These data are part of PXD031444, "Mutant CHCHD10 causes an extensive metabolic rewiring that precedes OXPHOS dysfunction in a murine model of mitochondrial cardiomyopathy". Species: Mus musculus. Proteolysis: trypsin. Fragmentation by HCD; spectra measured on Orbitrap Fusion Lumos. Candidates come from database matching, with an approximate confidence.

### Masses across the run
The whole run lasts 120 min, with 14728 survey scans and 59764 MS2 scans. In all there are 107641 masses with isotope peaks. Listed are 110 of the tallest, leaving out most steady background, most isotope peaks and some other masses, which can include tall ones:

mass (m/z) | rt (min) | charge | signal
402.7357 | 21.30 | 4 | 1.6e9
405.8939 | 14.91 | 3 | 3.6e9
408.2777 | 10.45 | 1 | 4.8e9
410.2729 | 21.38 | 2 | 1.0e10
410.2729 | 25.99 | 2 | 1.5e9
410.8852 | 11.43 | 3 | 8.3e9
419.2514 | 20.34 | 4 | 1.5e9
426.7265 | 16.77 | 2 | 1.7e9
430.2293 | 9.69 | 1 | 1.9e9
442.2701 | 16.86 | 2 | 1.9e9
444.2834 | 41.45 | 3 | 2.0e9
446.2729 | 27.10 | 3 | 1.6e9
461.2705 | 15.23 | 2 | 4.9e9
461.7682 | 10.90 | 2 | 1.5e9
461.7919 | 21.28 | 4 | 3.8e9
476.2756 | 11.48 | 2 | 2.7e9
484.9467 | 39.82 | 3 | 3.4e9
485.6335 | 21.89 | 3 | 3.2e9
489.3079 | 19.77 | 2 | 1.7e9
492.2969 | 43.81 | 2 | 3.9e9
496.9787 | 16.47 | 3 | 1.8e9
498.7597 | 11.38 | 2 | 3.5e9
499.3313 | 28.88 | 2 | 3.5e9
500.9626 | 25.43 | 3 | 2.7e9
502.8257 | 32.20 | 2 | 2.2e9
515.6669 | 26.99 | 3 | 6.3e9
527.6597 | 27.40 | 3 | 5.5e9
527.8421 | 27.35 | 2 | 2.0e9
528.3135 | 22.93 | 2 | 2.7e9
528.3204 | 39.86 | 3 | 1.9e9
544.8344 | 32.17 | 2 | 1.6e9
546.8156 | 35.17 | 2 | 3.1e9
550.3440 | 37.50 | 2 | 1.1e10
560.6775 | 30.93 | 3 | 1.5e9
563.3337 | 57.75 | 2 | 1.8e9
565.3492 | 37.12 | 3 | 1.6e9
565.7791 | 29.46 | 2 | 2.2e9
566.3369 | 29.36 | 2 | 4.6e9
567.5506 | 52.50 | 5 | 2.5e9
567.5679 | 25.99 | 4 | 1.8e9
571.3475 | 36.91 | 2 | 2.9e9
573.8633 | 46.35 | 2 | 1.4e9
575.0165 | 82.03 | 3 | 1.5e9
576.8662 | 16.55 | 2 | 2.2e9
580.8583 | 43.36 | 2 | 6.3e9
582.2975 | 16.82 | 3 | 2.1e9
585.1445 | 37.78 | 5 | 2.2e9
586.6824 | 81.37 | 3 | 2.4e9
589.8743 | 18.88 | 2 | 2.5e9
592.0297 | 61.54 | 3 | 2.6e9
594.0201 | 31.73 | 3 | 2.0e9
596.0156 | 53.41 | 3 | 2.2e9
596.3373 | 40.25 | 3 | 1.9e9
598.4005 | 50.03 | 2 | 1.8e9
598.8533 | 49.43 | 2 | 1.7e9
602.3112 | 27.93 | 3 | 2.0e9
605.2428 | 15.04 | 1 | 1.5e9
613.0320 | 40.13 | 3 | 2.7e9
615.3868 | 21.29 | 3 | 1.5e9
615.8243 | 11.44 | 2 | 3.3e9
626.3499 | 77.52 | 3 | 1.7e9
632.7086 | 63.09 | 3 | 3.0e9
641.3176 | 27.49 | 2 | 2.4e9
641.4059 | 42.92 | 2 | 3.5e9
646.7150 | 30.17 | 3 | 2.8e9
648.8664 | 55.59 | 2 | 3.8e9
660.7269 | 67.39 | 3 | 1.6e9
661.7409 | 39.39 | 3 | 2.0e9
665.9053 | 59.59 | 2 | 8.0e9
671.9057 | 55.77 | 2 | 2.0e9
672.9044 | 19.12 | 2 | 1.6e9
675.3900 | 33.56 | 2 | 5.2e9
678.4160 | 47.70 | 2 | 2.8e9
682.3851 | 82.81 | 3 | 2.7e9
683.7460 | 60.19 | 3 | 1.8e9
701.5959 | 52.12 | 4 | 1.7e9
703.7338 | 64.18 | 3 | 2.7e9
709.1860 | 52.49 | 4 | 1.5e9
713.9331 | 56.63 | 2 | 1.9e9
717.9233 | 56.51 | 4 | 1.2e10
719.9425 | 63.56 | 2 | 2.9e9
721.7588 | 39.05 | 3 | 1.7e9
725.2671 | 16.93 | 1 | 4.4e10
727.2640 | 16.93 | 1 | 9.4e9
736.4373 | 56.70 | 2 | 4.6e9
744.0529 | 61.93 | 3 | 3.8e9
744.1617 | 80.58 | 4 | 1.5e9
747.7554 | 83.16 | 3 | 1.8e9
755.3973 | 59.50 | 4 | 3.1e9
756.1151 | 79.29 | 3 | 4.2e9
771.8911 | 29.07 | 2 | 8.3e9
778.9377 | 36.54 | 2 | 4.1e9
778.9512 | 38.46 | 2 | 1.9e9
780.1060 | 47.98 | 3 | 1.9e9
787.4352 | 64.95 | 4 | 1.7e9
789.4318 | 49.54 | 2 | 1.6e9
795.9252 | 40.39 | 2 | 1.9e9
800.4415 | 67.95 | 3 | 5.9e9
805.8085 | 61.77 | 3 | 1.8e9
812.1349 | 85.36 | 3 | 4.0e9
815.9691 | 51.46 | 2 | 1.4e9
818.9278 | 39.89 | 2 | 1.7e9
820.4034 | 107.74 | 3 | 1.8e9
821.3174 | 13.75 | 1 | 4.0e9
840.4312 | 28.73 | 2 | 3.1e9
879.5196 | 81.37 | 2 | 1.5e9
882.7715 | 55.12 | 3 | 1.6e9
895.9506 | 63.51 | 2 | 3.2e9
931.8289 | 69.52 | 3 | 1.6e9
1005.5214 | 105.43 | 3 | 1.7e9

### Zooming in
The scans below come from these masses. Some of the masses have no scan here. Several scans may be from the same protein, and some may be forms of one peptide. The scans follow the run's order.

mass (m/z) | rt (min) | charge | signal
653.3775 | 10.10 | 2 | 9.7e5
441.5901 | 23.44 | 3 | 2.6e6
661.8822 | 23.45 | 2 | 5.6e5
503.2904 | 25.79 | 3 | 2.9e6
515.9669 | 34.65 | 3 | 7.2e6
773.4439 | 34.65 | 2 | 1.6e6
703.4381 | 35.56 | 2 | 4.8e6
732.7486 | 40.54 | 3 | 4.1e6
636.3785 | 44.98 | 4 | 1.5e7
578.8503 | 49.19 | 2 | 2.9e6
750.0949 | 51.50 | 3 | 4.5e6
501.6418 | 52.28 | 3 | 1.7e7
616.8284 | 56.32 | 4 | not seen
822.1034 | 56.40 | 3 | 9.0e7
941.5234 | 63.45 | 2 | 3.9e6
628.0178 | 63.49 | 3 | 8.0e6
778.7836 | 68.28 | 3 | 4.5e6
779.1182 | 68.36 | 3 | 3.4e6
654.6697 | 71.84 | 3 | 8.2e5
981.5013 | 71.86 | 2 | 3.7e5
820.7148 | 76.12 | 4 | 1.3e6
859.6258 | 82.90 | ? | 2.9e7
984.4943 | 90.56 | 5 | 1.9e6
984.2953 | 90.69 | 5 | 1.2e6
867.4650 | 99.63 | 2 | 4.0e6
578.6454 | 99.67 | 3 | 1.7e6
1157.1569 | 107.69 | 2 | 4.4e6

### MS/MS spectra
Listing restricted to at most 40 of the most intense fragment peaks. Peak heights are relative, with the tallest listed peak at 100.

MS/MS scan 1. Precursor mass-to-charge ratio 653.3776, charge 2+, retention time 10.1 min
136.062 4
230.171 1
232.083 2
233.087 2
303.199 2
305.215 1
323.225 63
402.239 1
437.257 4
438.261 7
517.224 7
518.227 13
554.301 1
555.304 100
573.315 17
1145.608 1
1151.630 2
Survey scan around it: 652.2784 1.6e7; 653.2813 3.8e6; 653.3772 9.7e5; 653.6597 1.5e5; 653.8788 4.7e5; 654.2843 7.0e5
Matches:
* K(tmtpro)QEAEAAVR (55%)
Protein: DnaJ homolog subfamily C member 11 (Dnajc11, Q5U458), if the peptide is right
Matched peaks: 305.215 = tag ion

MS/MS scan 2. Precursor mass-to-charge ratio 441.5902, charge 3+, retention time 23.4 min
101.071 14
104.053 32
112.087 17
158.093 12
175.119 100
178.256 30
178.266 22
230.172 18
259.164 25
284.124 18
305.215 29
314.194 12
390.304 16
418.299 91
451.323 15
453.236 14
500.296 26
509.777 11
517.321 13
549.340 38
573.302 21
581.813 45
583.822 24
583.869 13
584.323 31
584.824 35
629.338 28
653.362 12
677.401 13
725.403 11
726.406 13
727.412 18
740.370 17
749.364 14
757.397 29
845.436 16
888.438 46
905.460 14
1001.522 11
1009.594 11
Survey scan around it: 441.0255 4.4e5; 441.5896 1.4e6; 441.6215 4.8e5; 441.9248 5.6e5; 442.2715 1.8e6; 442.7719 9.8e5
Matches:
* (tmtpro)-LMQESVRR (99%)
Protein: DnaJ homolog subfamily C member 11 (Dnajc11, Q5U458)
Matched peaks: 101.071 = imm. Q; 104.053 = imm. M; 112.087 = imm. R-NH3; 158.093 = y1-NH3; 175.119 = y1; 259.164 = y4 2+; 305.215 = tag ion; 314.194 = y2-NH3; 390.304 = a1; 418.299 = b1; 453.236 = y7 2+; 500.296 = y4-NH3; 517.321 = y4; 549.340 = b2; 629.338 = y5-NH3; 677.401 = b3; 757.397 = y6-NH3; 888.438 = y7-NH3; 905.460 = y7

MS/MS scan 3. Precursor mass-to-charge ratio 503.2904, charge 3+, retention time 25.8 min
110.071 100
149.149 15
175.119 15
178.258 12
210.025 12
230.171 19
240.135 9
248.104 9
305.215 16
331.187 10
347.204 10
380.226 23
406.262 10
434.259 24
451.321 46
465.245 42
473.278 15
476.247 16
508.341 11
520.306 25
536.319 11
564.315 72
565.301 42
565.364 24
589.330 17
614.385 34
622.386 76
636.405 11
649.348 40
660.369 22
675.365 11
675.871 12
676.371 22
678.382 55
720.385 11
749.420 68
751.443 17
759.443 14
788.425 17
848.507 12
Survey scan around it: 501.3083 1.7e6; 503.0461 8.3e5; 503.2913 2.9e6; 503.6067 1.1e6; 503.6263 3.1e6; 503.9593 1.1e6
Matches:
* (tmtpro)-EMLAHGGGK(tmtpro) (99%)
Protein: Mitochondrial intermediate peptidase (Mipep, A6H611)
Matched peaks: 110.071 = imm. H; 305.215 = tag ion; 380.226 = y5 2+; 406.262 = a1; 434.259 = b1; 451.321 = y1; 508.341 = y2; 565.301 = b2; 565.364 = y3; 622.386 = y4; 660.369 = b3-H2O; 678.382 = b3; 749.420 = b4; 759.443 = y5
Further peaks fit a co-eluting peptide: (tmtpro)-TNEAQAIETAR (3+, m/z 503.27): 175.119 = y1; 347.204 = y3; 476.247 = y4; 520.306 = b2; 589.330 = y5; 649.348 = b3; 720.385 = b4; 788.425 = y7

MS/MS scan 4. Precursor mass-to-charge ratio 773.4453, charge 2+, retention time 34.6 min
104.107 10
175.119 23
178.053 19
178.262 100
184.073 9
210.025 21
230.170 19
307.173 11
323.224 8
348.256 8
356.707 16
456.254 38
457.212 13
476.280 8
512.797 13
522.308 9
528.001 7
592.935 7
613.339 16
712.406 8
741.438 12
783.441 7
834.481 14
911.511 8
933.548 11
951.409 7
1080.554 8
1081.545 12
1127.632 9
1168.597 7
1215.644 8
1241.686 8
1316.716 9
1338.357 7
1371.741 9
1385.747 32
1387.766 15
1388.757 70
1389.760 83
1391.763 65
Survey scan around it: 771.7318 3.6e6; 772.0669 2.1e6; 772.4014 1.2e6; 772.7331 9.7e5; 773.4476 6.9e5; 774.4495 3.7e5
Matches:
* (tmtpro)-GGGHVAQIYAIR (99%)
Protein: Small ribosomal subunit protein uS9 (Rps16, P14131)
Matched peaks: 175.119 = y1; 456.254 = b7 2+; 476.280 = b3; 512.797 = b8 2+; 522.308 = y4; 613.339 = b4; 712.406 = b5; 783.441 = b6; 834.481 = y7; 911.511 = b7; 933.548 = y8; 1127.632 = y10

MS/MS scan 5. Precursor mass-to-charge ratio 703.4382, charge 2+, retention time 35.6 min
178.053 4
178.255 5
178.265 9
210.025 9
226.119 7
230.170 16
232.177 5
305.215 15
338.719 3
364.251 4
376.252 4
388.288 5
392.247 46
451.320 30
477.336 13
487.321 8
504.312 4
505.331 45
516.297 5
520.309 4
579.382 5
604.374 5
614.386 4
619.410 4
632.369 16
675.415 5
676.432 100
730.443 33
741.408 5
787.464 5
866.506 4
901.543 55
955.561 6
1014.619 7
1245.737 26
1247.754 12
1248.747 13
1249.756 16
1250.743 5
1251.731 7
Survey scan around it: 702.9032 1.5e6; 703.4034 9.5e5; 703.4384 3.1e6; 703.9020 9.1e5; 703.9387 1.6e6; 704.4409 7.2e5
Matches:
* (tmtpro)-SLPQPQK(tmtpro) (99%)
Protein: Hemopexin (Hpx, Q91X72)
Matched peaks: 226.119 = int(PQ); 305.215 = tag ion; 364.251 = a1; 392.247 = b1; 451.320 = y1; 477.336 = a2; 487.321 = b2-H2O; 505.331 = b2; 579.382 = y2; 676.432 = y3; 730.443 = b4; 787.464 = y4-NH3; 901.543 = y5; 955.561 = b6; 1014.619 = y6

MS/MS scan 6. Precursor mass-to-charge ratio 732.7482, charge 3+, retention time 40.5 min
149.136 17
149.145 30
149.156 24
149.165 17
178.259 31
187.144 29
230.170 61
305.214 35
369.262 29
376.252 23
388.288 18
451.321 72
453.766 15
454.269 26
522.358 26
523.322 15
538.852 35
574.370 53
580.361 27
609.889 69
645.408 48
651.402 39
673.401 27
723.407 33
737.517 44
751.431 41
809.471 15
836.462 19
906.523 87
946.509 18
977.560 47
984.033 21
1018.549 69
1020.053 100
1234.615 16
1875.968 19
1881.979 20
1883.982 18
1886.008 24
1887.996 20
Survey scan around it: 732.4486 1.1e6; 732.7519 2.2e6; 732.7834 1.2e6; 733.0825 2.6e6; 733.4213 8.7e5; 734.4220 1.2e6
Matches:
* (tmtpro)-AFLDRPSQPTQEAK(tmtpro) (99%)
Protein: Thioredoxin-interacting protein (Txnip, Q8BG60)
Matched peaks: 305.214 = tag ion; 376.252 = b1; 451.321 = y1; 454.269 = b5 2+; 522.358 = y2; 523.322 = b2; 651.402 = y3; 723.407 = y10 2+; 751.431 = b4; 977.560 = y6

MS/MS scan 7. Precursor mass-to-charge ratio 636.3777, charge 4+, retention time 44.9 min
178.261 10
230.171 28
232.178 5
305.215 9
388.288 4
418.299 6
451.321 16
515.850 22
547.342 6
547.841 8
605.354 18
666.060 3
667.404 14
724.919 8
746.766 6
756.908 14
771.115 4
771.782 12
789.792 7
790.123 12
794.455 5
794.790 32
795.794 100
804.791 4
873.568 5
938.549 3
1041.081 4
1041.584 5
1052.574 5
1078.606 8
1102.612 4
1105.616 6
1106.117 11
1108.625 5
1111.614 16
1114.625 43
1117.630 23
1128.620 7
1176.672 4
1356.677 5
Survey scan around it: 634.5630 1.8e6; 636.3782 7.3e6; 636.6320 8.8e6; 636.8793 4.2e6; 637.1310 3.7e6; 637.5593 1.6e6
Matches:
* (tmtpro)-LEK(tmtpro)DDSTDFK(tmtpro)K(tmtpro) (99%)
Protein: Protein phosphatase 1 regulatory subunit 12A (Ppp1r12a, Q9DBR7)
Matched peaks: 305.215 = tag ion; 418.299 = b1; 451.321 = y1; 515.850 = y3 2+; 547.342 = b2; 547.841 = b4 2+; 605.354 = b5 2+; 666.060 = y9 3+; 667.404 = y6 2+; 724.919 = y7 2+; 756.908 = b8 2+

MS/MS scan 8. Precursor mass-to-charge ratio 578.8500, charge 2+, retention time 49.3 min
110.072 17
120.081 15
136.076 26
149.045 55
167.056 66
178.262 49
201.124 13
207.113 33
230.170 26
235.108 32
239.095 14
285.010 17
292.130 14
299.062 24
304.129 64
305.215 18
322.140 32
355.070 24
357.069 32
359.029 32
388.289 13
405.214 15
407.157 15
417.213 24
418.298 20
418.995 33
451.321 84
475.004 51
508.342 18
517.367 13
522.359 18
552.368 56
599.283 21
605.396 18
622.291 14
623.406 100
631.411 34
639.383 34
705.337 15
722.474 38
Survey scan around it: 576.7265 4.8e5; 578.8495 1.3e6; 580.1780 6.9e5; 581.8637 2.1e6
Matches:
* SFSLVATK(tmtpro) (99%)
Protein: Tropomodulin-4 (Tmod4, Q9JLH8)
Matched peaks: 120.081 = imm. F; 201.124 = int(SL); 207.113 = a2; 235.108 = b2; 304.129 = b3-H2O; 305.215 = tag ion; 322.140 = b3; 417.213 = b4-H2O; 451.321 = y1; 552.368 = y2; 605.396 = y3-H2O; 623.406 = y3; 722.474 = y4

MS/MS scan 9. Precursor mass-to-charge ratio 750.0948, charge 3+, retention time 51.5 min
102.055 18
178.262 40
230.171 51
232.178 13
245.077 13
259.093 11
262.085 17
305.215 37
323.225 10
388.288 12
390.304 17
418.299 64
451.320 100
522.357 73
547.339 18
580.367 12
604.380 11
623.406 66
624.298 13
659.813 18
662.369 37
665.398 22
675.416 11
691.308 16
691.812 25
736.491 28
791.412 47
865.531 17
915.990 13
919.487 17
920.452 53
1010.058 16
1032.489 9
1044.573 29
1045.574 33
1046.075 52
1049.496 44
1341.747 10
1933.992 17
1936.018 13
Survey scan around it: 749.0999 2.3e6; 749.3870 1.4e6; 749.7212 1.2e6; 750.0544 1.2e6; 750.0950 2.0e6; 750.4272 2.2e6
Matches:
* (tmtpro)-LWAEDSTEK(tmtpro)EK(tmtpro) (99%)
Protein: Protein phosphatase 1 regulatory subunit 12A (Ppp1r12a, Q9DBR7)
Matched peaks: 102.055 = imm. E; 305.215 = tag ion; 390.304 = a1; 418.299 = b1; 451.320 = y1; 580.367 = y2; 604.380 = b2; 665.398 = y6 2+; 675.416 = b3; 915.990 = y10 2+; 919.487 = b5
Further peaks fit a co-eluting peptide: (tmtpro)-LEDEEEM(ox)NAELTAK(tmtpro) (3+, m/z 749.38): 522.357 = y2; 547.339 = b2; 623.406 = y3; 662.369 = b3; 736.491 = y4; 791.412 = b4; 865.531 = y5; 920.452 = b5; 1049.496 = b6

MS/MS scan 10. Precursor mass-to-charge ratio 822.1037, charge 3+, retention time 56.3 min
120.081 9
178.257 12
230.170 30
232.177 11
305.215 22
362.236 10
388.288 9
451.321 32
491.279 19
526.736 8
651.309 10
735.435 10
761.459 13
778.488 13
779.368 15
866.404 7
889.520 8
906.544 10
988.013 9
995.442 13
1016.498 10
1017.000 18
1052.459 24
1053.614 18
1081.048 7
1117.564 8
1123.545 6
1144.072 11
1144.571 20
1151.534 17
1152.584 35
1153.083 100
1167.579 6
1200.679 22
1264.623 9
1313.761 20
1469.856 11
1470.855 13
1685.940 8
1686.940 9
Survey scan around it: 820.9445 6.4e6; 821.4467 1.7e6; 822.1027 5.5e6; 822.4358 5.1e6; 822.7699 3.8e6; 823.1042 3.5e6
Matches:
* (tmtpro)-GEC(cam)QSEGVLFFQGNRK(tmtpro) (99%)
Protein: Hemopexin (Hpx, Q91X72)
Matched peaks: 120.081 = imm. F; 305.215 = tag ion; 362.236 = b1; 451.321 = y1; 491.279 = b2; 651.309 = b3; 735.435 = y10 2+; 761.459 = y4-NH3; 778.488 = y4; 779.368 = b4; 866.404 = b5; 889.520 = y5-NH3; 906.544 = y5; 995.442 = b6; 1052.459 = b7; 1053.614 = y6; 1123.545 = a8; 1151.534 = b8; 1200.679 = y7; 1264.623 = b9; 1313.761 = y8; 1469.856 = y10; 1470.855 = y10 M+1; 1685.940 = y12; 1686.940 = y12 M+1

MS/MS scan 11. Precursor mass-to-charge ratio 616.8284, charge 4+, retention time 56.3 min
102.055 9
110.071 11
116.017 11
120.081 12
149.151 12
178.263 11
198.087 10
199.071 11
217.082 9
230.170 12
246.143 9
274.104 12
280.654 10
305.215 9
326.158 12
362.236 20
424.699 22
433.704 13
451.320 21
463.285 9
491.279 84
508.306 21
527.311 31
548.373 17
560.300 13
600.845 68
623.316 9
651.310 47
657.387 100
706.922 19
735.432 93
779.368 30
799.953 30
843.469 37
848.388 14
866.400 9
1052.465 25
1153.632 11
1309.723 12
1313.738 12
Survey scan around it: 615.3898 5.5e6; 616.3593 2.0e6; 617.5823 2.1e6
Same neutral mass as scan 10, at another charge and at about the same time. Shared peaks include that scan's b1, b2, b3, b4, b5, b7, y1 and y10 2+.
Matches:
* (tmtpro)-GEC(cam)QSEGVLFFQGNRK(tmtpro) (99%)
Protein: Hemopexin (Hpx, Q91X72)
Matched peaks: 102.055 = imm. E; 120.081 = imm. F; 199.071 = int(SE-H2O); 217.082 = int(SE); 274.104 = int(SEG); 305.215 = tag ion; 362.236 = b1; 451.320 = y1; 463.285 = a2; 491.279 = b2; 527.311 = y6 2+; 600.845 = y7 2+; 623.316 = a3; 651.310 = b3; 657.387 = y8 2+; 706.922 = y9 2+; 735.432 = y10 2+; 779.368 = b4; 799.953 = y11 2+; 843.469 = y12 2+; 848.388 = b5-H2O; 866.400 = b5; 1052.465 = b7

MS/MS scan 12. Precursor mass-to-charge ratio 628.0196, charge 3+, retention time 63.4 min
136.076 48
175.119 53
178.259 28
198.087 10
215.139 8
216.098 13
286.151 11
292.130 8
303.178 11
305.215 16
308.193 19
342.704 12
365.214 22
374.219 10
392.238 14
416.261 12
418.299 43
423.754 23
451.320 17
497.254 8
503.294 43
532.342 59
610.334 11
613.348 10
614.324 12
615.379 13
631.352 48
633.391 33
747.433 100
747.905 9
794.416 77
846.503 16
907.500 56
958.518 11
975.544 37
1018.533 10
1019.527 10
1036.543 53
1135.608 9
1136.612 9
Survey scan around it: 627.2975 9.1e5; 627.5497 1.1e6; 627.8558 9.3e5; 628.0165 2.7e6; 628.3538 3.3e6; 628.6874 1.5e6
Matches:
* (tmtpro)-LNTNVELYQSLQR (99%)
Protein: Mitochondrial intermediate peptidase (Mipep, A6H611)
Matched peaks: 136.076 = imm. Y; 175.119 = y1; 198.087 = int(NT-H2O); 216.098 = int(NT); 286.151 = y2-NH3; 292.130 = int(YQ); 303.178 = y2; 305.215 = tag ion; 416.261 = y3; 418.299 = b1; 503.294 = y4; 532.342 = b2; 613.348 = y5-H2O; 614.324 = y5-NH3; 615.379 = b3-H2O; 631.352 = y5; 633.391 = b3; 747.433 = b4; 794.416 = y6; 846.503 = b5; 907.500 = y7; 958.518 = b6-NH3; 975.544 = b6; 1018.533 = y8-H2O; 1036.543 = y8; 1135.608 = y9; 1136.612 = y9 M+1

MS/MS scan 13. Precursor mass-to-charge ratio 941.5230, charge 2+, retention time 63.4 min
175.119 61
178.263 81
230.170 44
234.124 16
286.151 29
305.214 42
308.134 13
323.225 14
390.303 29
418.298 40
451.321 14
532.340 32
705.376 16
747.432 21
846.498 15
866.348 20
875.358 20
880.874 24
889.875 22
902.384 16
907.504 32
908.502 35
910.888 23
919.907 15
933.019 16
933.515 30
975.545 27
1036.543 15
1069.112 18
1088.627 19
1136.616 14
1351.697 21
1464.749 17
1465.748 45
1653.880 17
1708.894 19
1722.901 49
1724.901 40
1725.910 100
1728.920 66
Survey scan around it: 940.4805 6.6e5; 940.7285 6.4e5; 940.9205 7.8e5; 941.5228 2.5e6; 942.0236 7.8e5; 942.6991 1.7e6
Same neutral mass as scan 12, at another charge and at about the same time. Recurring here: that scan's b1, b2, b4, b5, b6, y1, y7 and y8.
Matches:
* (tmtpro)-LNTNVELYQSLQR (99%)
Protein: Mitochondrial intermediate peptidase (Mipep, A6H611)
Matched peaks: 175.119 = y1; 286.151 = y2-NH3; 305.214 = tag ion; 390.303 = a1; 418.298 = b1; 532.340 = b2; 747.432 = b4; 846.498 = b5; 907.504 = y7; 908.502 = y7 M+1; 933.019 = precursor-NH3 2+; 933.515 = precursor-NH3 2+ M+1; 975.545 = b6; 1036.543 = y8; 1088.627 = b7; 1464.749 = y12

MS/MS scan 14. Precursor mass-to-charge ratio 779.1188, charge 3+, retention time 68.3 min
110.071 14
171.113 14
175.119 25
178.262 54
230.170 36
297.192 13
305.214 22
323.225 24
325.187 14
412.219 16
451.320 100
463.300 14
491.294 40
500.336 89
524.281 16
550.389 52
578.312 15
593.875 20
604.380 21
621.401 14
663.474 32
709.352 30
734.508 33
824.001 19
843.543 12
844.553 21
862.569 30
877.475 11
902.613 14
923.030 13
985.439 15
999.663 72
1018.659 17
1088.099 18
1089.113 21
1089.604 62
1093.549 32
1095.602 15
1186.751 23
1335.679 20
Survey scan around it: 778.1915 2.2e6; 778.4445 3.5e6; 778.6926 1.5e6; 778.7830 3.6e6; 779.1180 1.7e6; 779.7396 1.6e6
Matches:
* (tmtpro)-WIGSETDLEPPVVK(tmtpro)R selected as M+1 (99%)
Protein: Protein phosphatase 1 regulatory subunit 12A (Ppp1r12a, Q9DBR7)
Matched peaks: 175.119 = y1; 305.214 = tag ion; 463.300 = a1; 491.294 = b1; 500.336 = y6 2+; 604.380 = b2; 621.401 = y8 2+; 877.475 = b5; 902.613 = y5; 999.663 = y6; 1093.549 = b7; 1335.679 = b9

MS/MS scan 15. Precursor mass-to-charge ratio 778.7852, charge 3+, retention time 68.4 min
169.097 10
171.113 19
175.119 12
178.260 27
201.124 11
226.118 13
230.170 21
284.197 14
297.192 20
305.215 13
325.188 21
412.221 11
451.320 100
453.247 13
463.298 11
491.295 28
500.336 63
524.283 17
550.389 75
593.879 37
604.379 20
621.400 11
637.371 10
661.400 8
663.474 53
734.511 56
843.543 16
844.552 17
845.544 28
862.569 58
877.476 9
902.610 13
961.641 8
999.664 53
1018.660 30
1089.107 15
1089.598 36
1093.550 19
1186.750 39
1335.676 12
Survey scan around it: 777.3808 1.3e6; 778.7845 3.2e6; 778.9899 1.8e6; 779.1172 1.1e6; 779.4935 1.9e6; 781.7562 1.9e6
Matches:
* (tmtpro)-WIGSETDLEPPVVK(tmtpro)R (99%)
Protein: Protein phosphatase 1 regulatory subunit 12A (Ppp1r12a, Q9DBR7)
Matched peaks: 175.119 = y1; 305.215 = tag ion; 463.298 = a1; 491.295 = b1; 500.336 = y6 2+; 604.379 = b2; 621.400 = y8 2+; 661.400 = b3; 877.476 = b5; 902.610 = y5; 999.664 = y6; 1093.550 = b7; 1335.676 = b9

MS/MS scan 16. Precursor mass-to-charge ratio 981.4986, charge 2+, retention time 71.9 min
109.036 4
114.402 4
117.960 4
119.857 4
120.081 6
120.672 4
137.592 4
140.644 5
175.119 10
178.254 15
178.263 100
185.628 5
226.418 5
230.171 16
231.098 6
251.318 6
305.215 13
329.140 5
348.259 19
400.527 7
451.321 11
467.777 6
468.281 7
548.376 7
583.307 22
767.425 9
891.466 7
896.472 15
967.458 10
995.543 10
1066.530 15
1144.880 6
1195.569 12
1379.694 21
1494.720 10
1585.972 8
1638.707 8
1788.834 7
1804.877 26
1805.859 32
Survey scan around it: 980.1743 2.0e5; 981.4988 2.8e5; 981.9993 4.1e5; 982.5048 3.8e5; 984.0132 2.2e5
Matches:
* (tmtpro)-YDALEVFAGSGTSGQR (90%)
Protein: Procollagen C-endopeptidase enhancer 1 (Pcolce, Q61398)
Matched peaks: 120.081 = imm. F; 175.119 = y1; 305.215 = tag ion; 468.281 = b1; 583.307 = b2; 767.425 = b4; 896.472 = b5; 967.458 = y10; 995.543 = b6; 1066.530 = y11; 1195.569 = y12; 1379.694 = y14; 1494.720 = y15

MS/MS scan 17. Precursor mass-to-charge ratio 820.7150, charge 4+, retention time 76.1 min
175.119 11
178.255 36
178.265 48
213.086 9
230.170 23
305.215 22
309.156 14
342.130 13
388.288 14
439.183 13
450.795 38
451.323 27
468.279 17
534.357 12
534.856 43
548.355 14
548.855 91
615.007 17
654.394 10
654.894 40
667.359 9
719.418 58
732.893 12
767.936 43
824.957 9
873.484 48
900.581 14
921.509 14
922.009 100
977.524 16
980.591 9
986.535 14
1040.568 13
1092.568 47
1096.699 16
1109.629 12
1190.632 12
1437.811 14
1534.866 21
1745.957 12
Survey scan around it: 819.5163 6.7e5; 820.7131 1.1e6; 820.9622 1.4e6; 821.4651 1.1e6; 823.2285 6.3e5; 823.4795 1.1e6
Matches:
* (tmtpro)-YK(tmtpro)PVPDEPPNPTNIEEMLK(tmtpro)R (99%)
Protein: Tropomodulin-4 (Tmod4, Q9JLH8)
Matched peaks: 175.119 = y1; 213.086 = int(PD); 305.215 = tag ion; 309.156 = int(PPN); 342.130 = int(PDE); 439.183 = int(PDEP); 450.795 = b2 2+; 468.279 = b1; 548.855 = b4 2+; 615.007 = y13 3+; 654.894 = b6 2+; 719.418 = b7 2+; 767.936 = b8 2+; 824.957 = y11 2+; 873.484 = b10 2+; 900.581 = b2; 922.009 = b11 2+; 977.524 = y14-H2O 2+; 980.591 = y5; 986.535 = y14 2+; 1092.568 = y16 2+; 1096.699 = b4; 1109.629 = y6; 1190.632 = y18 2+; 1437.811 = b7; 1534.866 = b8; 1745.957 = b10

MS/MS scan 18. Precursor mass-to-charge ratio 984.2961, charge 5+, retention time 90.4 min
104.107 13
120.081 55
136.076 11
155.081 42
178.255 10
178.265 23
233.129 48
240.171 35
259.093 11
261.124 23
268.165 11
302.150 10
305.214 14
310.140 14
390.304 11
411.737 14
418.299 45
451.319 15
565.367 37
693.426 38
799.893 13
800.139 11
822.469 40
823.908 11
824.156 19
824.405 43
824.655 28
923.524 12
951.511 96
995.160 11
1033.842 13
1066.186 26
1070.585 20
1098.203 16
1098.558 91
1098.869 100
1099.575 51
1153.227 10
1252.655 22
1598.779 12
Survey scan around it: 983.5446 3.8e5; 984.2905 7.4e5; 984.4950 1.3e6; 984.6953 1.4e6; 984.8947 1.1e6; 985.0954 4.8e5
Matches:
* (tmtpro)-LFQEEFPGIPYPPDAAVEC(cam)HRGEC(cam)QSEGVLFFQGNRK(tmtpro) (90%)
Protein: Hemopexin (Hpx, Q91X72)
Matched peaks: 120.081 = imm. F; 136.076 = imm. Y; 155.081 = int(PG); 233.129 = int(PY-CO); 259.093 = int(EE); 261.124 = int(PY); 268.165 = int(PGI); 302.150 = int(FPG); 305.214 = tag ion; 310.140 = int(PPD); 390.304 = a1; 418.299 = b1; 451.319 = y1; 565.367 = b2; 693.426 = b3; 822.469 = b4; 951.511 = b5; 995.160 = y23 3+; 1098.203 = y26 3+; 1252.655 = b8

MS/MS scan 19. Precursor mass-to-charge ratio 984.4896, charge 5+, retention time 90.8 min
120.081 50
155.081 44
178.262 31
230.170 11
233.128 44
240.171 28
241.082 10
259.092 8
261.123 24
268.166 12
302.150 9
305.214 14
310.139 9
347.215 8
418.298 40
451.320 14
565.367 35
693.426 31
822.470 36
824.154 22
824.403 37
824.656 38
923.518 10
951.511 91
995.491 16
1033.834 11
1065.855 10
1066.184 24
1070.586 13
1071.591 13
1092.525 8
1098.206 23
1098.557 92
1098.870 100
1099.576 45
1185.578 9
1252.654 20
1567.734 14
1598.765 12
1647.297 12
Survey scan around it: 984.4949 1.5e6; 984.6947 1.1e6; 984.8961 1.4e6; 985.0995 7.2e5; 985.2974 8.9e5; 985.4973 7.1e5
Matches:
* (tmtpro)-LFQEEFPGIPYPPDAAVEC(cam)HRGEC(cam)QSEGVLFFQGN(deam)RK(tmtpro) (15%)
* (tmtpro)-LFQEEFPGIPYPPDAAVEC(cam)HRGEC(cam)Q(deam)SEGVLFFQGNRK(tmtpro) (10%)
* (tmtpro)-LFQEEFPGIPYPPDAAVEC(cam)HRGEC(cam)QSEGVLFFQ(deam)GNRK(tmtpro) (10%)
The site of the modification is ambiguous.
Protein: Hemopexin (Hpx, Q91X72), if the peptide is right
Matched peaks, assuming the first: 120.081 = imm. F; 268.166 = int(PGI); 302.150 = int(FPG); 305.214 = tag ion; 310.139 = int(PPD); 418.298 = b1; 451.320 = y1; 565.367 = b2; 693.426 = b3; 822.470 = b4; 923.518 = a5; 951.511 = b5; 995.491 = y23 3+; 1033.834 = y24 3+; 1066.184 = y25 3+; 1252.654 = b8; 1598.765 = y25 2+; 1647.297 = y26 2+

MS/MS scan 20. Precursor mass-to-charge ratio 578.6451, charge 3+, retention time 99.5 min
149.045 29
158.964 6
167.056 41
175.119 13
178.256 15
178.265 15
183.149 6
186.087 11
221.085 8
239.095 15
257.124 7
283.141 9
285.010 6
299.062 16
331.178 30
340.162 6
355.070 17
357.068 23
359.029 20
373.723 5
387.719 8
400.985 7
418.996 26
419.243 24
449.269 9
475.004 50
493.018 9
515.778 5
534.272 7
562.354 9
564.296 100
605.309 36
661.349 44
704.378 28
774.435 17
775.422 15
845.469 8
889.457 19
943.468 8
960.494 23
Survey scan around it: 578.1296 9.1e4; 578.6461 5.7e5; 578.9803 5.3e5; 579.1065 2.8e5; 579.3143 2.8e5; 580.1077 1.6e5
Matches:
* (tmtpro)-SGDPIANAVADMLR (99%)
Protein: Tropomodulin-4 (Tmod4, Q9JLH8)
Matched peaks: 175.119 = y1; 186.087 = int(AN); 257.124 = int(ANA); 419.243 = y3; 449.269 = b2; 534.272 = y4; 564.296 = b3; 605.309 = y5; 661.349 = b4; 704.378 = y6; 774.435 = b5; 775.422 = y7; 845.469 = b6; 889.457 = y8; 943.468 = y9-NH3; 960.494 = y9

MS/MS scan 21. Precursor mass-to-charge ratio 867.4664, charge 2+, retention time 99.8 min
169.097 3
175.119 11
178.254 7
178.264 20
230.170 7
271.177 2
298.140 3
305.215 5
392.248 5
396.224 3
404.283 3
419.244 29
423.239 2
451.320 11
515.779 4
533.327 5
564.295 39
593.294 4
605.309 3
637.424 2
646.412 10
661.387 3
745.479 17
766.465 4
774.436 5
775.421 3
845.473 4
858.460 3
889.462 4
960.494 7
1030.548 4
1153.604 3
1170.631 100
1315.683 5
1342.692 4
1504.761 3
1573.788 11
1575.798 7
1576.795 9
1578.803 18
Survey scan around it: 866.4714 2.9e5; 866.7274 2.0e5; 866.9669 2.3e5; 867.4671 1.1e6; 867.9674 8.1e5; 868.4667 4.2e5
The same neutral mass as scan 20, at another charge and at about the same time. Recurring here: scan 20's b5, b6, y1, y3, y5, y7, y8 and y9.
Matches:
* (tmtpro)-SGDPIANAVADMLR (99%)
Protein: Tropomodulin-4 (Tmod4, Q9JLH8)
Matched peaks: 175.119 = y1; 271.177 = y2-NH3; 305.215 = tag ion; 392.248 = b1; 396.224 = int(PIAN); 419.244 = y3; 564.295 = b3; 605.309 = y5; 774.436 = b5; 775.421 = y7; 845.473 = b6; 858.460 = precursor-H2O 2+; 889.462 = y8; 960.494 = y9; 1030.548 = b8; 1153.604 = y11-NH3; 1170.631 = y11; 1315.683 = b11; 1342.692 = y13

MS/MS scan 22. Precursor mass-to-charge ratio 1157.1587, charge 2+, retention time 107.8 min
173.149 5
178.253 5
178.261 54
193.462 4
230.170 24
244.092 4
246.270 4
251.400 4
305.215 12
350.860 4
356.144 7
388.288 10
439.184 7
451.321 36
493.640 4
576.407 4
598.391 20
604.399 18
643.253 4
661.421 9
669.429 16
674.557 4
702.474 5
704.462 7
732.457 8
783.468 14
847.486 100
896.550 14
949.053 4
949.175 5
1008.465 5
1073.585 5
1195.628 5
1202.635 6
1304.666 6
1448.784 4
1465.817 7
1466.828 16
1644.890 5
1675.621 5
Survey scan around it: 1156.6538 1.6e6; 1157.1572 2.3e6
Matches: unassigned

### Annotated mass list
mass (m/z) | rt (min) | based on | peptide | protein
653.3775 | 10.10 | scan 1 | K(tmtpro)QEAEAAVR (uncertain) | Dnajc11, if the peptide is right
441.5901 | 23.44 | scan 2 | (tmtpro)-LMQESVRR | Dnajc11
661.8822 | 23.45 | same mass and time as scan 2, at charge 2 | (tmtpro)-LMQESVRR | Dnajc11
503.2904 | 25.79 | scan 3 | (tmtpro)-EMLAHGGGK(tmtpro) | Mipep
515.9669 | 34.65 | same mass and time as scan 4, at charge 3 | (tmtpro)-GGGHVAQIYAIR | Rps16
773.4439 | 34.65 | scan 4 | (tmtpro)-GGGHVAQIYAIR | Rps16
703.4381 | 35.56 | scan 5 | (tmtpro)-SLPQPQK(tmtpro) | Hpx
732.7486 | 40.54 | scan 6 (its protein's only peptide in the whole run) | (tmtpro)-AFLDRPSQPTQEAK(tmtpro) | Txnip (rests on one peptide)
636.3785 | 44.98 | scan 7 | (tmtpro)-LEK(tmtpro)DDSTDFK(tmtpro)K(tmtpro) | Ppp1r12a
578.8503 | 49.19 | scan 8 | SFSLVATK(tmtpro) | Tmod4
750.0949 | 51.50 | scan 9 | (tmtpro)-LWAEDSTEK(tmtpro)EK(tmtpro) | Ppp1r12a
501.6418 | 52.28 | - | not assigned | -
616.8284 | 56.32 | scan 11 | (tmtpro)-GEC(cam)QSEGVLFFQGNRK(tmtpro) | Hpx
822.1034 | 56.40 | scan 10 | (tmtpro)-GEC(cam)QSEGVLFFQGNRK(tmtpro) | Hpx
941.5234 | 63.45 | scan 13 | (tmtpro)-LNTNVELYQSLQR | Mipep
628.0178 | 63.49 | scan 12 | (tmtpro)-LNTNVELYQSLQR | Mipep
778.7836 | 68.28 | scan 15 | (tmtpro)-WIGSETDLEPPVVK(tmtpro)R | Ppp1r12a
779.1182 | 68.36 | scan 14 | (tmtpro)-WIGSETDLEPPVVK(tmtpro)R selected as M+1 | Ppp1r12a
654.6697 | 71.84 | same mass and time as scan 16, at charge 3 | (tmtpro)-YDALEVFAGSGTSGQR | Pcolce
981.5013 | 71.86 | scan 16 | (tmtpro)-YDALEVFAGSGTSGQR | Pcolce
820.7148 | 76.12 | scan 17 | (tmtpro)-YK(tmtpro)PVPDEPPNPTNIEEMLK(tmtpro)R | Tmod4
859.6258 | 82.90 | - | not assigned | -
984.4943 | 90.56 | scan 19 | (tmtpro)-LFQEEFPGIPYPPDAAVEC(cam)HRGEC(cam)QSEGVLFFQGN(deam)RK(tmtpro) (only a guess) | Hpx, if the peptide is right
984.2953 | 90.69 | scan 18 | (tmtpro)-LFQEEFPGIPYPPDAAVEC(cam)HRGEC(cam)QSEGVLFFQGNRK(tmtpro) | Hpx
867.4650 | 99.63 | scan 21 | (tmtpro)-SGDPIANAVADMLR | Tmod4
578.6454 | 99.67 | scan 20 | (tmtpro)-SGDPIANAVADMLR | Tmod4
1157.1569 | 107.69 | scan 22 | not assigned | -

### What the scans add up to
- Scans 3, 12 and 13: 2 peptides of Mitochondrial intermediate peptidase (Mipep, A6H611). These scans cover residues 150-162 and 664-672 of its 711 residues.
- Scans 5, 10, 11 and 18: 3 peptides of Hemopexin (Hpx, Q91X72). These scans cover residues 130-166 and 445-451 of its 460 residues. Scan 19 may belong here too.
- Scans 7, 9, 14 and 15: 3 peptides of Protein phosphatase 1 regulatory subunit 12A (Ppp1r12a, Q9DBR7). These scans cover residues 17-31, 613-623 and 923-933 of its 1029 residues.
- Scans 8, 17, 20 and 21: 3 peptides of Tropomodulin-4 (Tmod4, Q9JLH8). These scans cover residues 170-189 and 228-249 of its 345 residues.